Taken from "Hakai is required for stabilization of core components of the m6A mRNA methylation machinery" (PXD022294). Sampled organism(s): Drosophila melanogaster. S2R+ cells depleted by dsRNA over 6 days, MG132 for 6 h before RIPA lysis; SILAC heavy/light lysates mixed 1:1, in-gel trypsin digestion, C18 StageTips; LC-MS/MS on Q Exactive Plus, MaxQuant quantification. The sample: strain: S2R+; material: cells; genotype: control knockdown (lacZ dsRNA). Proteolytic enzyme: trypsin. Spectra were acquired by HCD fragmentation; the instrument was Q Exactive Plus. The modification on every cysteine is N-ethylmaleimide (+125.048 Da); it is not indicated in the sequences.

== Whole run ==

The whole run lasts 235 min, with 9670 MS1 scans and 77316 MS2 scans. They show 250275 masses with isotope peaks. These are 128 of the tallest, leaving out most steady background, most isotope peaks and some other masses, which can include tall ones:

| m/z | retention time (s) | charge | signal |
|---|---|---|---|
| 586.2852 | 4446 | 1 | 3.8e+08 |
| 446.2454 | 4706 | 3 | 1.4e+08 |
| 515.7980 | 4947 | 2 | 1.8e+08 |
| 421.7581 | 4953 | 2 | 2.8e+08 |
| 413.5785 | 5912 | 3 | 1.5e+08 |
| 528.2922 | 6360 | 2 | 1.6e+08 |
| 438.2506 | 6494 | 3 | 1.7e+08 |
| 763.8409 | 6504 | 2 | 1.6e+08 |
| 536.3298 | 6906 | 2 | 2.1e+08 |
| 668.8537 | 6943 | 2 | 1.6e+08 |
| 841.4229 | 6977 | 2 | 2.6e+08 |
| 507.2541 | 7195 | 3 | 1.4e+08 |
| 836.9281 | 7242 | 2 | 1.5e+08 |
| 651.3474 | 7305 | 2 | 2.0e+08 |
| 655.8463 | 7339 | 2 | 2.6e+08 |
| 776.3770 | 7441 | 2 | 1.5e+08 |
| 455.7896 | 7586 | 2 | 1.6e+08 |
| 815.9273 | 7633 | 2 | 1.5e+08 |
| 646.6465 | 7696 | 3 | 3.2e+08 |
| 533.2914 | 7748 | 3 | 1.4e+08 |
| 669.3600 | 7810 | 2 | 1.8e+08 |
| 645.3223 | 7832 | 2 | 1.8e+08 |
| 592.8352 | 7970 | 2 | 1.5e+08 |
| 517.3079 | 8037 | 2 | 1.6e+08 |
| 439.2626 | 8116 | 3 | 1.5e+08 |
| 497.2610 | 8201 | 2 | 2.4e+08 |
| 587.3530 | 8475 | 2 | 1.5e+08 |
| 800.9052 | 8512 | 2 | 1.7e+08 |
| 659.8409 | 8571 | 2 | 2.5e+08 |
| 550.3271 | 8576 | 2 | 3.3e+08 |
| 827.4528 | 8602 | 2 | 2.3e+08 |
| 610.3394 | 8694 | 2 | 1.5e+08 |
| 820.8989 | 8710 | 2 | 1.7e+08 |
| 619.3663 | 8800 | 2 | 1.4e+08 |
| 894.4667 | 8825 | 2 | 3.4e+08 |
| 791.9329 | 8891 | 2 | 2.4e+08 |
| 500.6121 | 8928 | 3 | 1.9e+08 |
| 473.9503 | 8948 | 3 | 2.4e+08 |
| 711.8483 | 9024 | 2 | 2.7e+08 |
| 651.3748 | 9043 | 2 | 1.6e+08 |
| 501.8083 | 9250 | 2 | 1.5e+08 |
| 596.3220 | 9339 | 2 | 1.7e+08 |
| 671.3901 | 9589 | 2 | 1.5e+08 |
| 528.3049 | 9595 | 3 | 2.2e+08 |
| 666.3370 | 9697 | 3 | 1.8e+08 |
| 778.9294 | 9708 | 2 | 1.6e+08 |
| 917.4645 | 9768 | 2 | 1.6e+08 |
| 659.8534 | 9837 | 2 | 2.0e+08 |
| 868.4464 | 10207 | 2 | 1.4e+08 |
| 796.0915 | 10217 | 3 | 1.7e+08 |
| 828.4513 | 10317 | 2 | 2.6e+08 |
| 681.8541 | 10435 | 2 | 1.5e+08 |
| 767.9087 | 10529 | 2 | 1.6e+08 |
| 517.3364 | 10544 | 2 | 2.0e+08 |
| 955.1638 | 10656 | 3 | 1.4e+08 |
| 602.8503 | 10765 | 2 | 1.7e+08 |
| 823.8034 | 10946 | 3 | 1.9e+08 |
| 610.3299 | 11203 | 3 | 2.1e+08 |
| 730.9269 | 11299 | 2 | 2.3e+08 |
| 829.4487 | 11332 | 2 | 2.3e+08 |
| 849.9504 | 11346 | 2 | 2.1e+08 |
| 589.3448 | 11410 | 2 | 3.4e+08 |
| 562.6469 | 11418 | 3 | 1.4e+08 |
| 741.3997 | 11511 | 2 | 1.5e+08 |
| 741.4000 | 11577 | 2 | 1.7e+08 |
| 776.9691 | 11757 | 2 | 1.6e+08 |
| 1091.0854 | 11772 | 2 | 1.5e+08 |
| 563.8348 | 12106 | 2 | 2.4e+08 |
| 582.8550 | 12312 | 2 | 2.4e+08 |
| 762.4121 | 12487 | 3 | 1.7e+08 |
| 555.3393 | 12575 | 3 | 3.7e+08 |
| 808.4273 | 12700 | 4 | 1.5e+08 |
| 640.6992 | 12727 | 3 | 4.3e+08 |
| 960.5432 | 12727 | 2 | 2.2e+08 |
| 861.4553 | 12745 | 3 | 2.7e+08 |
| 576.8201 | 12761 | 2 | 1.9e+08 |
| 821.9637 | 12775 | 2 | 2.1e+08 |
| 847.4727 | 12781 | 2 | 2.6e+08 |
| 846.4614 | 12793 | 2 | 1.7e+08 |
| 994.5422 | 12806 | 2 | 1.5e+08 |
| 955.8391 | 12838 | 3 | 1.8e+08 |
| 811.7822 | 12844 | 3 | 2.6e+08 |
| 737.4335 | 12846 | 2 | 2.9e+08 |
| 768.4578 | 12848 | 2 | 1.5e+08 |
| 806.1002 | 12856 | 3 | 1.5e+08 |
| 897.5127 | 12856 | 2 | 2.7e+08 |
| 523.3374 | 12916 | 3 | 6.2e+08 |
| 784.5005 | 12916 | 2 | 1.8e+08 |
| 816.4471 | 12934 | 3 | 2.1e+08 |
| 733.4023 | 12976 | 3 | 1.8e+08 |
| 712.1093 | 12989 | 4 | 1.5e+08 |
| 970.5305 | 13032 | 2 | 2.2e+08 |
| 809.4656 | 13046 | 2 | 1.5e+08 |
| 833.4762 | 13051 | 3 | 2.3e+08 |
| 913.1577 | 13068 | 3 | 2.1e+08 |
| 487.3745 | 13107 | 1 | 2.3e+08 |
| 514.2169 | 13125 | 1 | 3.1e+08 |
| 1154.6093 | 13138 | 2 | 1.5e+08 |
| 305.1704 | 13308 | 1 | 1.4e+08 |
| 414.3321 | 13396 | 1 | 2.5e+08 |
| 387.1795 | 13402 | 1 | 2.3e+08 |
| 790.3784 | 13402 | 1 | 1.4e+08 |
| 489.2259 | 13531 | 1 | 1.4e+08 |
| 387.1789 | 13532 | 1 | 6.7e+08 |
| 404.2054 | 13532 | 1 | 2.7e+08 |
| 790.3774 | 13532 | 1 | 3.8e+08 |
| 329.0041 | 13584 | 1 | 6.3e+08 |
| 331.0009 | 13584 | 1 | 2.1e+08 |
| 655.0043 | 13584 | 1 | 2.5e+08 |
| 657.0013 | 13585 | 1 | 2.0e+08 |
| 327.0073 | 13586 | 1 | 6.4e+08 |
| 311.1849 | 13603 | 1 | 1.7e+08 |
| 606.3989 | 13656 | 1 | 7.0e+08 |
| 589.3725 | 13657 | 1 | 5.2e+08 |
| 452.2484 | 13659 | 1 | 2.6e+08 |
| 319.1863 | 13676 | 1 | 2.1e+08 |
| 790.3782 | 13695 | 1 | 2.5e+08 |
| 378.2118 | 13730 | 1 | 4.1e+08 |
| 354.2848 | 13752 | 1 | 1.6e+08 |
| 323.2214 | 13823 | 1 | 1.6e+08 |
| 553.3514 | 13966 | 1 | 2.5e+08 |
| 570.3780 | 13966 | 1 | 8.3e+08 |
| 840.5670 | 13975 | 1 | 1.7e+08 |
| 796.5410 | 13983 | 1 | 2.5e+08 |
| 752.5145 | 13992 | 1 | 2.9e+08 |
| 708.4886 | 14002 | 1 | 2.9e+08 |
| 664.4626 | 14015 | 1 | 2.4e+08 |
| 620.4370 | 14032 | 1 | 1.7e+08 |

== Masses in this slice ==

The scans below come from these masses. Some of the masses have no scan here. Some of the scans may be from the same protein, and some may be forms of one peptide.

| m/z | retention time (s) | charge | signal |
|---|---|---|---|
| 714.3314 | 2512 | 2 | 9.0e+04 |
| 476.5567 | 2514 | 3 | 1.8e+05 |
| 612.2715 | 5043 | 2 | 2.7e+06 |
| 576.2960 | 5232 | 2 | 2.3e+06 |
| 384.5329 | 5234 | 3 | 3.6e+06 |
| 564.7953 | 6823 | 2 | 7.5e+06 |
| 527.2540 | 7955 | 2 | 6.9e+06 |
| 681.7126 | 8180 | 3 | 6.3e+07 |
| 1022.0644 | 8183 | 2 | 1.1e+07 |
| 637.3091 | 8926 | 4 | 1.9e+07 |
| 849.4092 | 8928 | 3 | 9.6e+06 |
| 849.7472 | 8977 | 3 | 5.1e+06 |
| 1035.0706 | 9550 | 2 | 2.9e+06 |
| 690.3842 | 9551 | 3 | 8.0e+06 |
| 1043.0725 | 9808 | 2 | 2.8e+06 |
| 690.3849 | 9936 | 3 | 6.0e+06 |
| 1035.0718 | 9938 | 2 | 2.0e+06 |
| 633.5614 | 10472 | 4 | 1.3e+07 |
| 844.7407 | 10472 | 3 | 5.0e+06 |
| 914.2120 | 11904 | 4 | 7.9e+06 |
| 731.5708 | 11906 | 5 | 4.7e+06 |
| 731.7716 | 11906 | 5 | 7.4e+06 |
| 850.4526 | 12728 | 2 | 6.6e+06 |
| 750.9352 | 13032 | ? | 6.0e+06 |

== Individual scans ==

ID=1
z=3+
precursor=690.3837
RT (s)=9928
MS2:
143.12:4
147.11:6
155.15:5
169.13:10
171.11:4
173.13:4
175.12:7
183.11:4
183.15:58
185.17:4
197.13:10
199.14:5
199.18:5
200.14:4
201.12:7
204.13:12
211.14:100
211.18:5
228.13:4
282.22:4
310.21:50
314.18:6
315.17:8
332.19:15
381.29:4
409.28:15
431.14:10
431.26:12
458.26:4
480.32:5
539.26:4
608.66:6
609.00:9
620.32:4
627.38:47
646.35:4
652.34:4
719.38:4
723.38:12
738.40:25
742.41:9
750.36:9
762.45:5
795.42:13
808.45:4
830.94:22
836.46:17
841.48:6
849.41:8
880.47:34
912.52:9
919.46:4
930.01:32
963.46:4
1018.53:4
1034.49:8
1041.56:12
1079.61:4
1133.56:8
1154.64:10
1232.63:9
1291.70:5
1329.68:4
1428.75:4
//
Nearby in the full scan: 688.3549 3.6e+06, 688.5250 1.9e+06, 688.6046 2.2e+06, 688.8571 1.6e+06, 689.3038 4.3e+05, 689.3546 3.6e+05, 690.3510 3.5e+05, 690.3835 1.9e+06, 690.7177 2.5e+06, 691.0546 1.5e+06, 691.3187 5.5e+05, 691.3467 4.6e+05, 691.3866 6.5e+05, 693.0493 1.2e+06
ID: (+26)-LAVVANPSHLEAVDPVVQGK - good
Peaks accounted for: b2 211.14, a2 183.15, b3 310.21, y6 627.38, y17++ 880.47, y18++ 930.01, y14++ 738.40, y16++ 830.94, b4 409.28, y3 332.19, y15++ 795.42, y2 204.13, y4 431.26, y10 1041.56, PV internal 197.13, PV-CO internal 169.13, y11 1154.64, y7 742.41, y9 912.52, y3-NH3 315.17, y1 147.11, y3-H2O 314.18, y8 841.48, b5 480.32, y12 1291.70, VV internal 199.14, y12++ 646.35, a4 381.29, a3 282.22, AV internal 171.11, b9++ 458.26, VQ-CO internal 200.14, VQ internal 228.13, AV-CO internal 143.12

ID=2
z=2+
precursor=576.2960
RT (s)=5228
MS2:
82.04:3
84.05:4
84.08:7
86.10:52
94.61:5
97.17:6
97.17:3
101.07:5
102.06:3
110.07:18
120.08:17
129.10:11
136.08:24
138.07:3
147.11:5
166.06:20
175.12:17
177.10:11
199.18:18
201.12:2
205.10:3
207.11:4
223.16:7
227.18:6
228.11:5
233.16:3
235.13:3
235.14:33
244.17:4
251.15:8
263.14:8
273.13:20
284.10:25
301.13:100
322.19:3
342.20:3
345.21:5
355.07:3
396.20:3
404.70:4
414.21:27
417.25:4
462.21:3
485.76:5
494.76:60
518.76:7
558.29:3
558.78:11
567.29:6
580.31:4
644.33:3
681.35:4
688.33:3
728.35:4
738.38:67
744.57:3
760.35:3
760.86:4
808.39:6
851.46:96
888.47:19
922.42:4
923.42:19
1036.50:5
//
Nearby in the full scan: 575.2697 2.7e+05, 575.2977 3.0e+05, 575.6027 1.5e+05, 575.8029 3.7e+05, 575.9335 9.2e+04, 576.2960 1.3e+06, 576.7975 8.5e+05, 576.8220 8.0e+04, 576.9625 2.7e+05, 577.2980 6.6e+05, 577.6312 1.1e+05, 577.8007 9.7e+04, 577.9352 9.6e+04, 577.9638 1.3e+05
ID: YHLGTYIER - firm
Peaks accounted for: b2 301.13, y7 851.46, y6 738.38, y8++ 494.76, imm(L/I) 86.10, b3 414.21, imm(Y) 136.08, a2 273.13, imm(H) 110.07, y1 175.12, HL internal 251.15, HL-CO internal 223.16, precursor-H2O++ 567.29, y8-H2O++ 485.76, imm(E-H2O) 84.05, y5 681.35, y3 417.25, y4 580.31, imm(E) 102.06, b3-H2O 396.20

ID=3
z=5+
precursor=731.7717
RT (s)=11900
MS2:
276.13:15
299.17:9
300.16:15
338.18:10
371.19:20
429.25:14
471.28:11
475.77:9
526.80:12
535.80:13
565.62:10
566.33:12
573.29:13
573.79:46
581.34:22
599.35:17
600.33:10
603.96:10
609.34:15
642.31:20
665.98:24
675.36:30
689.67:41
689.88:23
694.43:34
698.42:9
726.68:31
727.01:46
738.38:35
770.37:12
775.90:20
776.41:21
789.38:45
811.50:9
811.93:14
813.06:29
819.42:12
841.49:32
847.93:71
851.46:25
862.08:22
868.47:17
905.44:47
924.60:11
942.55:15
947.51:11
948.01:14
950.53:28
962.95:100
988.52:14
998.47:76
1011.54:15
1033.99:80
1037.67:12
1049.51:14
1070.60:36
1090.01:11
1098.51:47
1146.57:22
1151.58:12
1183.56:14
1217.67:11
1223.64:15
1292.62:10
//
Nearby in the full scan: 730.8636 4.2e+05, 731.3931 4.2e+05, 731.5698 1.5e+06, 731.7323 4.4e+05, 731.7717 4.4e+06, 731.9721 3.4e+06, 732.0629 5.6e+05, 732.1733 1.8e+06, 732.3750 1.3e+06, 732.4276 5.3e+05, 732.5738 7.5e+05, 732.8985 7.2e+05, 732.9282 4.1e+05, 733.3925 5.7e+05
ID: KPLNQIFTQFAGLEAADDGSGDVKYHLGTYIER with an M+1 precursor - firm
Peaks accounted for: y17++ 962.95, y19++ 1033.99, y18++ 998.47, y15++ 847.93, y20++ 1098.51, y16++ 905.44, y22+++ 789.38, y19+++ 689.67, b9 1070.60, y6 738.38, b6 694.43, b7 841.49, y23+++ 813.06, y7 851.46, y18+++ 665.98, y11++ 689.88, y24+++ 862.08, b5 581.34, y13++ 13C 776.41, AGLE internal 371.19, y17+++ 642.31, y13++ 775.90, b8 942.55, GLE internal 300.16, b10++ 609.34, QF internal 276.13, y8 988.52, y22++ 1183.56, b9++ 535.80, y9 1151.58, b9-H2O++ 526.80, PLNQI internal 566.33, y14++ 819.42, y21+++ 770.37, b10 1217.67, y20-NH3++ 1090.01, b10-H2O++ 600.33, y16+++ 603.96, y24++ 1292.62, y15+++ 565.62

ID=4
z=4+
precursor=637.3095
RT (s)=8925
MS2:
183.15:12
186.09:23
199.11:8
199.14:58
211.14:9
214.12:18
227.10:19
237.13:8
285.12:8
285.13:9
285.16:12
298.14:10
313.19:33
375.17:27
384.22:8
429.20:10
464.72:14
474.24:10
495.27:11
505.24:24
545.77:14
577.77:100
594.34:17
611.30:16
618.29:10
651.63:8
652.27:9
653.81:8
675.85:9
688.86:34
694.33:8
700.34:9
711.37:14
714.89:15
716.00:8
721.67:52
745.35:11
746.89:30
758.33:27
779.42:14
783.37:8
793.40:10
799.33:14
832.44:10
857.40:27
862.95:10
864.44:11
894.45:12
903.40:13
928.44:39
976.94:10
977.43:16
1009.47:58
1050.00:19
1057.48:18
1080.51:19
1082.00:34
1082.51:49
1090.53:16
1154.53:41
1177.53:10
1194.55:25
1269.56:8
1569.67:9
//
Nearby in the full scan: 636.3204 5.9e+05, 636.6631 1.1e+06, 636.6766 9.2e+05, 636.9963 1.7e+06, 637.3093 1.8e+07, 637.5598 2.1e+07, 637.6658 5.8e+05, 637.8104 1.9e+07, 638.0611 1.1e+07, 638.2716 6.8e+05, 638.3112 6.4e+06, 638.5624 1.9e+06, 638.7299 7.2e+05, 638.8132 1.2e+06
ID: VVNAPIFHVNADDPEAVM(ox)HVCK - firm
Peaks accounted for: y9++ 577.77, b2 199.14, y18+++ 721.67, y18++ 13C 1082.51, y9 1154.53, y7 928.44, y18++ 1082.00, b3 313.19, y5 758.33, y2 375.17, y6 857.40, NA internal 186.09, y18-CH4SO++ 1050.00, PE internal 227.10, VN internal 214.12, y8 1057.48, PIFHV internal 594.34, y4 611.30, y9-CH4SO 1090.53, y9-CH4SO++ 545.77, y7++ 464.72, y15++ 903.40, VNA internal 285.16, PI-CO internal 183.15, y7-CH4SO 864.44, y19+++ 745.35, PIFH internal 495.27, y6++ 429.20, PEA internal 298.14, y3 474.24, y6-CH4SO 793.40, y16++ 976.94, PI internal 211.14, FH internal 285.13, y13 1569.67, b4 384.22, HV internal 237.13, PE-CO internal 199.11, y20+++ 783.37, y5-CH4SO 694.33, y10 1269.56, y16+++ 651.63

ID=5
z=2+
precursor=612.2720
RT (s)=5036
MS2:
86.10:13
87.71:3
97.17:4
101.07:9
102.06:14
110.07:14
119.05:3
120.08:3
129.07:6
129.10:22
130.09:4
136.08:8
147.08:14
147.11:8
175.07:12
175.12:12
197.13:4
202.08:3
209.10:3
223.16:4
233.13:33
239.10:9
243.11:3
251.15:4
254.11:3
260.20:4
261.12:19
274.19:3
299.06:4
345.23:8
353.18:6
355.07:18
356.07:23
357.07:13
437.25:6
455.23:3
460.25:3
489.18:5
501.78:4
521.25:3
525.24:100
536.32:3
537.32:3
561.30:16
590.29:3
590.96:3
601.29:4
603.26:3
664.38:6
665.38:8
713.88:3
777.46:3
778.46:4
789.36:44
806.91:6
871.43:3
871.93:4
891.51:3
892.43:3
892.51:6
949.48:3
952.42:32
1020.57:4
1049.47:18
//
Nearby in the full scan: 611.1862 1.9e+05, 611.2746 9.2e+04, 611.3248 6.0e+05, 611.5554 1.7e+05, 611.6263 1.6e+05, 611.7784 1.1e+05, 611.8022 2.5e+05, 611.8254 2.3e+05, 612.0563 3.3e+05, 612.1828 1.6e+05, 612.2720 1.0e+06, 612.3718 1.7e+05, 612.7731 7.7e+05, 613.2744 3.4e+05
ID: SSPYCTDVAR - firm
Peaks accounted for: y8++ 525.24, y6 789.36, PY-CO internal 233.13, y7 952.42, PY internal 261.12, y8 1049.47, y5 561.30, a2 147.08, y1 175.12, b2 175.07, imm(Y) 136.08, y3 345.23, PYC internal 489.18, precursor-H2O++ 603.26, y4 460.25, b3-H2O 254.11
Apparently also in the isolation window: SNQNIQVYVR (2+, m/z 610.83): b2 202.08, y2 274.19, y3 437.25, y4 536.32, y5 664.38, y6 777.46, y7 891.51

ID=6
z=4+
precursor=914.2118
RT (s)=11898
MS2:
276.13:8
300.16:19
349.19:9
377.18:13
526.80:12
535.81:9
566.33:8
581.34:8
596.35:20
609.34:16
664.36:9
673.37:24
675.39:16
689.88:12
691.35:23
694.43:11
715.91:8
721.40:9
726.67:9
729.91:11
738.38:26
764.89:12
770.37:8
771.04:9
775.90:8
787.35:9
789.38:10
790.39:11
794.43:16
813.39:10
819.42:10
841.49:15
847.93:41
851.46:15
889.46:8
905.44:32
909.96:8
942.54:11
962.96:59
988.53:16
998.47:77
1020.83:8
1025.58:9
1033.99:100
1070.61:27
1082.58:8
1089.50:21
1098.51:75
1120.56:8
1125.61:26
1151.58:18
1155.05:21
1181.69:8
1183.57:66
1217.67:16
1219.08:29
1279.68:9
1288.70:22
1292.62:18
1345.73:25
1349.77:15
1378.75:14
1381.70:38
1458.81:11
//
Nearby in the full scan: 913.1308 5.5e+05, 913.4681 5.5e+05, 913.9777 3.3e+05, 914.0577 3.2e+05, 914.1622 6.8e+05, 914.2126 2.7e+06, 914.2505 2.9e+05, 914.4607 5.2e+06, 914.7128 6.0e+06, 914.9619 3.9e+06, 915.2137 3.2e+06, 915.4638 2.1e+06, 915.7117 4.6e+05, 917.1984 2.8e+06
ID: KPLNQIFTQFAGLEAADDGSGDVKYHLGTYIER - firm
Peaks accounted for: y19++ 1033.99, y18++ 998.47, y20++ 1098.51, y22++ 1183.57, y17++ 962.96, y15++ 847.93, y16++ 905.44, y23++ 1219.08, b9 1070.61, y6 738.38, b12 1345.73, b12++ 673.37, b11 1288.70, y21++ 1155.05, y20-H2O++ 1089.50, GLE internal 300.16, y9 1151.58, y24++ 1292.62, b10 1217.67, b14++ 794.43, b10++ 609.34, y7 851.46, b7 841.49, y11 1378.75, FTQ internal 377.18, y11++ 689.88, b9-H2O++ 526.80, b8 942.54, b6 694.43, b13++ 729.91, b13 1458.81, y22+++ 789.38, y14++ 819.42, b12-H2O++ 664.36, b9++ 535.81, y10 1279.68, b13-NH3++ 721.40, PLNQI internal 566.33, y21+++ 770.37, QF internal 276.13, y13++ 775.90, b5 581.34, precursor-NH3++++ 909.96

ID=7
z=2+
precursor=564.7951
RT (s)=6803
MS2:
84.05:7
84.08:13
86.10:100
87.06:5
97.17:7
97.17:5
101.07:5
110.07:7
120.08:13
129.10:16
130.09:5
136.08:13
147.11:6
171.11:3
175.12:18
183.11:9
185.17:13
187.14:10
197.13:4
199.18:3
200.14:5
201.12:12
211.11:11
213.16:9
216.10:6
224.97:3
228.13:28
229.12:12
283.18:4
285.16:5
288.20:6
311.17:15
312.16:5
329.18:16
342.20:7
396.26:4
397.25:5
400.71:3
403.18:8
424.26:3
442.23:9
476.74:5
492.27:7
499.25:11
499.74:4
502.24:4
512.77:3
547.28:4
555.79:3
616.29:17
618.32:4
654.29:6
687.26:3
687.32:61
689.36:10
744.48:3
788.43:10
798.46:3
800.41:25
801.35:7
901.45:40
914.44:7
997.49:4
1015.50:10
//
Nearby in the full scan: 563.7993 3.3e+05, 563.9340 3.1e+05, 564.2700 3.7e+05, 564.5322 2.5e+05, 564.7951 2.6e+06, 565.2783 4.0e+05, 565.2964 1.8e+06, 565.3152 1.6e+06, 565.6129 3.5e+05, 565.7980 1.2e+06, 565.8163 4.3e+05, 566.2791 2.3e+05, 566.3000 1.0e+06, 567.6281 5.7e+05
ID: LNTLANVCR - firm
Peaks accounted for: imm(L/I) 86.10, y5 687.32, y7 901.45, b2 228.13, y6 800.41, y1 175.12, y4 616.29, b3 329.18, b3-H2O 311.17, b2-NH3 211.11, y8-H2O++ 499.25, y8 1015.50, y7-H2O++ 442.23, y2 403.18, NT internal 216.10, imm(N) 87.06, b3-NH3 312.16, a2 200.14, ANV internal 285.16, y8-NH3++ 499.74, y8-H2O 997.49, y3 502.24, precursor-H2O++ 555.79, y6++ 400.71, b4-H2O 424.26
Apparently also in the isolation window: DILVATDVAGR (2+, m/z 565.31): b2 229.12, b3 342.20, y6 618.32, y7 689.36, y8 788.43

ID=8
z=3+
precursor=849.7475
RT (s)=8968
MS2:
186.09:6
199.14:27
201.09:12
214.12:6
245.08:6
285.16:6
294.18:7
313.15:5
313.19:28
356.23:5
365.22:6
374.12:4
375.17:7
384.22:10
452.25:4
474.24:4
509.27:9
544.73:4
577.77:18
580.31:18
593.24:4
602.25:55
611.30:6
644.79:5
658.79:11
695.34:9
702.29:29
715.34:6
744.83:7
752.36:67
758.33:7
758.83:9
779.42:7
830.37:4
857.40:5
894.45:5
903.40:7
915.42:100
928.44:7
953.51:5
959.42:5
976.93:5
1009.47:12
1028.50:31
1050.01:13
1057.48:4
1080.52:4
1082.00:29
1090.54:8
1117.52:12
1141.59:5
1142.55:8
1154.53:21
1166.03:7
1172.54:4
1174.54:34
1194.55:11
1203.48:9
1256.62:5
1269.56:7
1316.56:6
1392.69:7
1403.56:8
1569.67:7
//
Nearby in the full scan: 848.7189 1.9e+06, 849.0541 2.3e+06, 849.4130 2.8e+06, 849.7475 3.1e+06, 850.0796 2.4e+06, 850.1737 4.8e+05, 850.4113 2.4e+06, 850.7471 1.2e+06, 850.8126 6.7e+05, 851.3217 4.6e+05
ID: VVNAPIFHVNADDPEAVM(ox)HVCK with an M+1 precursor - firm
Peaks accounted for: y20++ 1174.54, y18++ 1082.00, b3 313.19, b2 199.14, y9 1154.53, y9++ 577.77, y18-CH4SO++ 1050.01, y19++ 1117.52, b4 384.22, y20-CH4SO++ 1142.55, y9-CH4SO 1090.54, y2 375.17, b13 1392.69, y10 1269.56, y15++ 903.40, y5 758.33, y7 928.44, y13 1569.67, y20-NH3++ 1166.03, y4 611.30, VNA internal 285.16, y16++ 976.93, y6 857.40, a4 356.23, y3 474.24, y8 1057.48

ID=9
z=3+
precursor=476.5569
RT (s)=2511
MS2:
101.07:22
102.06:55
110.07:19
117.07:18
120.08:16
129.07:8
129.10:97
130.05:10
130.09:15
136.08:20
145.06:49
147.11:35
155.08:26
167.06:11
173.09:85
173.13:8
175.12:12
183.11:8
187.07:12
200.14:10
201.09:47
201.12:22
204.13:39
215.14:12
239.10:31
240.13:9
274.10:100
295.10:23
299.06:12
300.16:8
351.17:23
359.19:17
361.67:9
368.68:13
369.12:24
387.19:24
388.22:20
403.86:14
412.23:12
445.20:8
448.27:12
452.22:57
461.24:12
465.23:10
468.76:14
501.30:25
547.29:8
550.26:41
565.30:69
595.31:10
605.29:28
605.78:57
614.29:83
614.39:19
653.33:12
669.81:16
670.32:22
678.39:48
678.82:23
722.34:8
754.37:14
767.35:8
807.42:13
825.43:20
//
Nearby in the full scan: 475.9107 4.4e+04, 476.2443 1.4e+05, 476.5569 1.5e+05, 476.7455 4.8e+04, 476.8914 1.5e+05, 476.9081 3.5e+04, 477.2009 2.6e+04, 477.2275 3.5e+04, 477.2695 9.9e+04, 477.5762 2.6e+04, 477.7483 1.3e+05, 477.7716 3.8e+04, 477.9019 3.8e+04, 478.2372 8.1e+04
ID: AEQFYRGDQEGK - firm
Peaks accounted for: y1-H2O 129.10, a2 173.09, y10++ 614.29, y10-NH3++ 605.78, imm(E) 102.06, b2 201.09, y9++ 550.26, y2 204.13, y1 147.11, y10-H2O++ 605.29, y11++ 678.82, imm(Q) 101.07, imm(Y) 136.08, y11-H2O++ 669.81, imm(F) 120.08, y1-NH3 130.09, y4 461.24

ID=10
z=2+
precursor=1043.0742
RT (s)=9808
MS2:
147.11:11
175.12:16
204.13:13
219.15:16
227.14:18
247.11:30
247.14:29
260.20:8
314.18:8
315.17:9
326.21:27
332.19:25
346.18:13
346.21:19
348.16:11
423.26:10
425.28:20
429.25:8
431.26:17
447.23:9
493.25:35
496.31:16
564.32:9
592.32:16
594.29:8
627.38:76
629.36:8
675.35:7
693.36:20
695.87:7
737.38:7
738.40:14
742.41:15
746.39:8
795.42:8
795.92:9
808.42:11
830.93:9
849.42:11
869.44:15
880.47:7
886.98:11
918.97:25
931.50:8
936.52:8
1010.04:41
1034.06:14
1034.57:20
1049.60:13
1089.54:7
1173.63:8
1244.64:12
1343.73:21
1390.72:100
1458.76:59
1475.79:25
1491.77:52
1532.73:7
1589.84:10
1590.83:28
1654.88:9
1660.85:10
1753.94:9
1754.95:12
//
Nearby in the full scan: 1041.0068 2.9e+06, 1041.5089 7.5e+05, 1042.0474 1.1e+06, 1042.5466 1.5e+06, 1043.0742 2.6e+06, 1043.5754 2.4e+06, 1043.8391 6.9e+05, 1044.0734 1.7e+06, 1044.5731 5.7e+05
Against scan 1, this peptide measures about 16.00 Da heavier. Shared peaks include that scan's y3, y4, y6, y7, y14++, y15++, y16++ and y17++. Moved by the same mass: that scan's b4 to 425.28, b5 to 496.31.
ID: (ac)-LAVVANPSHLEAVDPVVQGK - fair
Peaks accounted for: y6 627.38, b14 1458.76, b3 326.21, y3 332.19, y14 1475.79, b13 1343.73, b4 425.28, precursor-H2O++ 13C 1034.57, b2 227.14, y4 431.26, b5 496.31, y7 742.41, precursor-H2O++ 1034.06, y14++ 738.40, y2 204.13, b17 13C 1754.95, y1 147.11, y15 1589.84, y16 1660.85, b16 1654.88, b17 1753.94, y3-NH3 315.17, y15++ 13C 795.92, y16++ 830.93, y15++ 795.42, y3-H2O 314.18, b11 1173.63, b9 931.50, y17++ 880.47

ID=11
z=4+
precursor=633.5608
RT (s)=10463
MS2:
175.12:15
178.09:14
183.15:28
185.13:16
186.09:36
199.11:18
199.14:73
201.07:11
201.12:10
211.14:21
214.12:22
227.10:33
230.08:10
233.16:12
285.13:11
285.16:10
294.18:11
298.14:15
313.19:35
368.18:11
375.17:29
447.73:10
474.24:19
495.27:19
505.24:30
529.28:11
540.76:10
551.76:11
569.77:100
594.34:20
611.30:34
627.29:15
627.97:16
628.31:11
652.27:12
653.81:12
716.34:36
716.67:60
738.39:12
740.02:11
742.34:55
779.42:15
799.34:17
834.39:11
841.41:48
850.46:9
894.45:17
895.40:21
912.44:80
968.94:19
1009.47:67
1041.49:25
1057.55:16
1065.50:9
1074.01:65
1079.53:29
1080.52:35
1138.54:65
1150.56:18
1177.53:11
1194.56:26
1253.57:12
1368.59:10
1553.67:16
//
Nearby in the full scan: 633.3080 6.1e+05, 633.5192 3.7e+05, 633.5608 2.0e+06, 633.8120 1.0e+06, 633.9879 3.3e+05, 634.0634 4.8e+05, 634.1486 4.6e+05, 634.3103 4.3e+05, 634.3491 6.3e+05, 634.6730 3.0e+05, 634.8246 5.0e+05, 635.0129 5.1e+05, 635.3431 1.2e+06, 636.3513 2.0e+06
ID: VVNAPIFHVNADDPEAVMHVCK with an M+1 precursor - firm
Peaks accounted for: y9++ 569.77, y7 912.44, b2 199.14, y18++ 1074.01, y9 1138.54, y18+++ 13C 716.67, y5 742.34, y6 841.41, NA internal 186.09, y18+++ 716.34, b3 313.19, y4 611.30, PE internal 227.10, y2 375.17, PI-CO internal 183.15, y8 1041.49, VN internal 214.12, y15++ 895.40, PI internal 211.14, PIFHV internal 594.34, PIFH internal 495.27, y3 474.24, y16++ 968.94, PE-CO internal 199.11, y13 1553.67, PEA internal 298.14, y10++ 627.29, y10 1253.57, FH internal 285.13, VMH internal 368.18, y19+++ 740.02, VNA internal 285.16, y11 1368.59, y18-NH3++ 1065.50

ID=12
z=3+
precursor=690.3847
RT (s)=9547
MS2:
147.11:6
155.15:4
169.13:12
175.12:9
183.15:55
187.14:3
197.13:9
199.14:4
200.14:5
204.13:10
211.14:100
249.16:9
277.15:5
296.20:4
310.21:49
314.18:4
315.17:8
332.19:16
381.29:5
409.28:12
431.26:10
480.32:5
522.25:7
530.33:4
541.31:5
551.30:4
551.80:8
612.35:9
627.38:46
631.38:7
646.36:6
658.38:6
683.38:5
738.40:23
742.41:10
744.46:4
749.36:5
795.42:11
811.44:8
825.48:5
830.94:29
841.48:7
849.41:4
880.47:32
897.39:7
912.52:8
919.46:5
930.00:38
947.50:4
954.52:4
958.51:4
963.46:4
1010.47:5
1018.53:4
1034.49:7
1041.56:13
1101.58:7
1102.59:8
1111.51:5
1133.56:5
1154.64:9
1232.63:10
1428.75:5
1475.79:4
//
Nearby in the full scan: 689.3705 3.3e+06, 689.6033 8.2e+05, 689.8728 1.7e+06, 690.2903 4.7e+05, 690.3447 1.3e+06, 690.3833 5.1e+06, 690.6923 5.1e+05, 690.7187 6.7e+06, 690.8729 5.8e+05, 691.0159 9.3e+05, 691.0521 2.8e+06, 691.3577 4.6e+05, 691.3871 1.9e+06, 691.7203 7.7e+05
The same precursor as scan 1, but 6 min earlier. Shared peaks include scan 1's y10, y11, y12++, y14++, y15++, y16++, y17++ and y18++.
ID: (+26)-LAVVANPSHLEAVDPVVQGK - good
Peaks accounted for: b2 211.14, a2 183.15, b3 310.21, y6 627.38, y18++ 930.00, y17++ 880.47, y16++ 830.94, y14++ 738.40, y3 332.19, y10 1041.56, b4 409.28, PV-CO internal 169.13, y15++ 795.42, y7 742.41, y4 431.26, y2 204.13, y11 1154.64, PV internal 197.13, y9 912.52, y3-NH3 315.17, y8 841.48, y12++ 646.36, y1 147.11, b5 480.32, a4 381.29, PVV internal 296.20, y3-H2O 314.18, y14 1475.79, y5 530.33, VV internal 199.14

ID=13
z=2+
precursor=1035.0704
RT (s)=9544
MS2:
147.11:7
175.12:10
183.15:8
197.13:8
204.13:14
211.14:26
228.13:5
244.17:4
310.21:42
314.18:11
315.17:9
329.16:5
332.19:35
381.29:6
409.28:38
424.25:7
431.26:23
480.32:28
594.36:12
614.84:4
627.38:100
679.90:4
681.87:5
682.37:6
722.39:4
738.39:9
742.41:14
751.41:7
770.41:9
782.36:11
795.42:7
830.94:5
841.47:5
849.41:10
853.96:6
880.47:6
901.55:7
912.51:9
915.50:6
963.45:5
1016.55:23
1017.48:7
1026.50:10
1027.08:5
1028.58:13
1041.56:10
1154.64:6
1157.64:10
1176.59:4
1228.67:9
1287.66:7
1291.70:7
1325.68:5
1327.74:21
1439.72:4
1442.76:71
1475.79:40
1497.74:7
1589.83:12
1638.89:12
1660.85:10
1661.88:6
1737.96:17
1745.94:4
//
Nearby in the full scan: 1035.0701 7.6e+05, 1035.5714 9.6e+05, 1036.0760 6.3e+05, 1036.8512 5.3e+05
The same neutral mass as scan 1, at another charge, but 6 min earlier. The peaks in common include that scan's y9, y10, y11, y12, y14++, y15++, y16++ and y17++.
ID: (+26)-LAVVANPSHLEAVDPVVQGK - fair
Peaks accounted for: y6 627.38, b14 1442.76, b3 310.21, y14 1475.79, b4 409.28, y3 332.19, b5 480.32, b2 211.14, y4 431.26, b13 1327.74, b17 1737.96, y2 204.13, y7 742.41, b10 1028.58, b16 1638.89, b6 594.36, y15 1589.83, y3-H2O 314.18, b11 1157.64, y10 1041.56, y14++ 738.39, y3-NH3 315.17, b15++ 770.41, y9 912.51, b12 1228.67, PV internal 197.13, a2 183.15, y1 147.11, y15++ 795.42, y12 1291.70, PVVQ internal 424.25, y17++ 880.47, y11 1154.64, b9 915.50, a4 381.29, y8 841.47, y16++ 830.94, VQ internal 228.13, b12++ 614.84

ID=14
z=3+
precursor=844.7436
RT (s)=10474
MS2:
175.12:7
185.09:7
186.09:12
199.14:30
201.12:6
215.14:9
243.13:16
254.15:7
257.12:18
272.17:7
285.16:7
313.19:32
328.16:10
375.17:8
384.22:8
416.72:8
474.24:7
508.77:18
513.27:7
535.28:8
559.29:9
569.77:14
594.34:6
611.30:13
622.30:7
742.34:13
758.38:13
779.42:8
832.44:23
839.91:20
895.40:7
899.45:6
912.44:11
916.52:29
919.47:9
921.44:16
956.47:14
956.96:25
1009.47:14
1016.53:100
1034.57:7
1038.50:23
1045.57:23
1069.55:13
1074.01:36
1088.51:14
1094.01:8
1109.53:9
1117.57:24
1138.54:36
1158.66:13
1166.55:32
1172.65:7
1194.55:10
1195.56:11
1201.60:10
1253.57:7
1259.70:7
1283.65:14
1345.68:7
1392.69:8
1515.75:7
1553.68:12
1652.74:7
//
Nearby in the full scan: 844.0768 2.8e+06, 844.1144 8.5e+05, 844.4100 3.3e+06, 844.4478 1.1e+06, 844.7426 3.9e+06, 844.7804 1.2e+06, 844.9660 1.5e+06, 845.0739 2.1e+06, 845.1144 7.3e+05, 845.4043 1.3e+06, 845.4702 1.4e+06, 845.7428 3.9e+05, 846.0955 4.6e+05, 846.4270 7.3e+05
ID: VVNAPIFHVNADDPEAVMHVCK with an M+2 precursor - firm
Peaks accounted for: y18++ 1074.01, y9 1138.54, b3 313.19, y20++ 1166.55, b2 199.14, y9++ 569.77, y5 742.34, y4 611.30, y13 1553.68, y7 912.44, y19++ 1109.53, y2 375.17, b4 384.22, b13 1392.69, y14 1652.74, y15++ 895.40, y3 474.24, y10 1253.57, VNA internal 285.16, PIFHV internal 594.34

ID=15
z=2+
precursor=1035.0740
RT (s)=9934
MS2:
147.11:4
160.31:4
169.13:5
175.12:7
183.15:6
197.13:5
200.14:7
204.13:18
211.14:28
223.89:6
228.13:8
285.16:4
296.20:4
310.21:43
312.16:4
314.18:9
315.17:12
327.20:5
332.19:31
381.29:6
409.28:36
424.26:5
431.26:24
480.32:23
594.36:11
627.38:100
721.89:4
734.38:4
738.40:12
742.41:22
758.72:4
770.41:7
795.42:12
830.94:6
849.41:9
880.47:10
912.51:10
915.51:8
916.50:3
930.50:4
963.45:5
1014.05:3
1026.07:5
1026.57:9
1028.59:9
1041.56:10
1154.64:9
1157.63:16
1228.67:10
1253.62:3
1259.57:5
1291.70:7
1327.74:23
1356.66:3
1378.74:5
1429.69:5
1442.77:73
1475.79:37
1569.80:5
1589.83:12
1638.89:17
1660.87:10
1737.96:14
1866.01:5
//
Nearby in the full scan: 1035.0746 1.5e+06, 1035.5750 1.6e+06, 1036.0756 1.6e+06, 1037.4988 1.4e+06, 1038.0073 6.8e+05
Same neutral mass as scan 12, in a different charge state, but 6 min later. The peaks in common include that scan's y9, y10, y11, y14, y14++, y15++, y16++ and y17++.
ID: (+26)-LAVVANPSHLEAVDPVVQGK - good
Peaks accounted for: y6 627.38, b14 1442.77, b3 310.21, y14 1475.79, b4 409.28, y3 332.19, b2 211.14, y4 431.26, b13 1327.74, b5 480.32, y7 742.41, y2 204.13, b16 1638.89, b11 1157.63, b17 1737.96, y14++ 738.40, y15 1589.83, y3-NH3 315.17, y15++ 795.42, b6 594.36, y16 1660.87, b12 1228.67, y10 1041.56, y17++ 880.47, y9 912.51, y3-H2O 314.18, b10 1028.59, precursor-H2O++ 13C 1026.57, y11 1154.64, b9 915.51, VQ internal 228.13, b15++ 770.41, y12 1291.70, VQ-CO internal 200.14, a2 183.15, y16++ 830.94, a4 381.29, b18 1866.01, y13 1378.74, VVQ internal 327.20, PVVQ internal 424.26, PV-CO internal 169.13, PV internal 197.13, precursor-H2O++ 1026.07, VDP internal 312.16, VAN internal 285.16, y1 147.11, b14++ 721.89, PVV internal 296.20

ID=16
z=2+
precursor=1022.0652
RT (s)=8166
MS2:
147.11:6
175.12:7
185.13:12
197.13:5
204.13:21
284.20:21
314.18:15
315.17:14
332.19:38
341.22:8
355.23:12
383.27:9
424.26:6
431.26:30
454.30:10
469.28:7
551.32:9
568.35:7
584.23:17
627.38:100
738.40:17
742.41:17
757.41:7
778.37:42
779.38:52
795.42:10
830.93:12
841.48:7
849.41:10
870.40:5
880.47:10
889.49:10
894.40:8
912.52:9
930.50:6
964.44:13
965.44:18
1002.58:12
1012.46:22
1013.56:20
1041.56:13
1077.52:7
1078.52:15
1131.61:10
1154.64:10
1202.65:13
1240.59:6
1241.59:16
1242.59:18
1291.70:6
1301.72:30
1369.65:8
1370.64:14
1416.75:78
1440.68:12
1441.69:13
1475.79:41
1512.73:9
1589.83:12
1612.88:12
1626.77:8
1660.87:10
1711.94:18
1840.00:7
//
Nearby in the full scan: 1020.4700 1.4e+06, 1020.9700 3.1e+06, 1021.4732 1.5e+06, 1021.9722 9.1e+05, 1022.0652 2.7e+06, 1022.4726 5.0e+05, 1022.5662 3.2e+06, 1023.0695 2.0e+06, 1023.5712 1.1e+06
Compared with scan 1, this peptide measures about 26.01 Da lighter. The peaks in common include scan 1's y9, y10, y11, y12, y14++, y15++, y16++ and y17++. Moved by the same mass: scan 1's b2 to 185.13, b3 to 284.20, b4 to 383.27, b5 to 454.30.
ID: LAVVANPSHLEAVDPVVQGK - firm
Peaks accounted for: y6 627.38, b14 1416.75, y14 1475.79, y3 332.19, b13 1301.72, y4 431.26, b3 284.20, y2 204.13, precursor-NH3++ 1013.56, b17 1711.94, y7 742.41, y14++ 738.40, y3-H2O 314.18, y3-NH3 315.17, b12 1202.65, y10 1041.56, y15 1589.83, b2 185.13, y16++ 830.93, b16 1612.88, b10 1002.58, b9 889.49, b11 1131.61, y16 1660.87, y17++ 880.47, b5 454.30, y15++ 795.42, y11 1154.64, b6-NH3 551.32, y9 912.52, b4 383.27, AVVA internal 341.22, y8 841.48, b18 1840.00, b15++ 757.41, b6 568.35, y1 147.11, y12 1291.70, PVVQ internal 424.26, PV internal 197.13

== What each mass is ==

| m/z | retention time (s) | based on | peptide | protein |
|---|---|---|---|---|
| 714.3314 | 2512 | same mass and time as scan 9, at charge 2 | AEQFYRGDQEGK | Ogdh1 |
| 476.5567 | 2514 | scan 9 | AEQFYRGDQEGK | Ogdh1 |
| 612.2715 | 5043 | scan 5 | SSPYCTDVAR | Ogdh1 |
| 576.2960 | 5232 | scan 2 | YHLGTYIER | Ogdh1 |
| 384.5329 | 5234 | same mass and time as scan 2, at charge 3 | YHLGTYIER | Ogdh1 |
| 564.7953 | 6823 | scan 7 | LNTLANVCR | Ogdh1 |
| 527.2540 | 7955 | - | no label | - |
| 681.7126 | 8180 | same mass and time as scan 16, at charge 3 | LAVVANPSHLEAVDPVVQGK | Ogdh1 |
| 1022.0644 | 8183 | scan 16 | LAVVANPSHLEAVDPVVQGK | Ogdh1 |
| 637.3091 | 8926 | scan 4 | VVNAPIFHVNADDPEAVM(ox)HVCK | Ogdh1 |
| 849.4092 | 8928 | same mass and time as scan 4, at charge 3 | VVNAPIFHVNADDPEAVM(ox)HVCK | Ogdh1 |
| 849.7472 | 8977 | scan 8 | VVNAPIFHVNADDPEAVM(ox)HVCK with an M+1 precursor | Ogdh1 |
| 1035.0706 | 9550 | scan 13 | (+26)-LAVVANPSHLEAVDPVVQGK (uncertain) | Ogdh1, if the peptide is right |
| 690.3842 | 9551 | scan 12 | (+26)-LAVVANPSHLEAVDPVVQGK | Ogdh1 |
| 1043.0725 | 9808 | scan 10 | (ac)-LAVVANPSHLEAVDPVVQGK (uncertain) | Ogdh1, if the peptide is right |
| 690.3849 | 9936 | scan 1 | (+26)-LAVVANPSHLEAVDPVVQGK | Ogdh1 |
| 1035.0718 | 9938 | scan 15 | (+26)-LAVVANPSHLEAVDPVVQGK | Ogdh1 |
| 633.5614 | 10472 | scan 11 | VVNAPIFHVNADDPEAVMHVCK with an M+1 precursor | Ogdh1 |
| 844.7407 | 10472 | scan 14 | VVNAPIFHVNADDPEAVMHVCK with an M+2 precursor | Ogdh1 |
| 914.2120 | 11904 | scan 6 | KPLNQIFTQFAGLEAADDGSGDVKYHLGTYIER | Ogdh1 |
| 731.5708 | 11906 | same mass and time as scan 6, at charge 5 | KPLNQIFTQFAGLEAADDGSGDVKYHLGTYIER | Ogdh1 |
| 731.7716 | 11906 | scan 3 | KPLNQIFTQFAGLEAADDGSGDVKYHLGTYIER with an M+1 precursor | Ogdh1 |
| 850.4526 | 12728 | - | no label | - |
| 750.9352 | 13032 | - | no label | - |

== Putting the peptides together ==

- Scans 1, 2, 3, 4, 5, 6, 7, 8, 9, 11, 12, 14, 15 and 16: 7 peptides of 2-oxoglutarate dehydrogenase, mitochondrial (Ogdh1, Q8IQQ0). These scans cover residues 319-360, 371-390, 393-404 and 460-491 of its 1017 residues. Scans 10 and 13 may belong here too.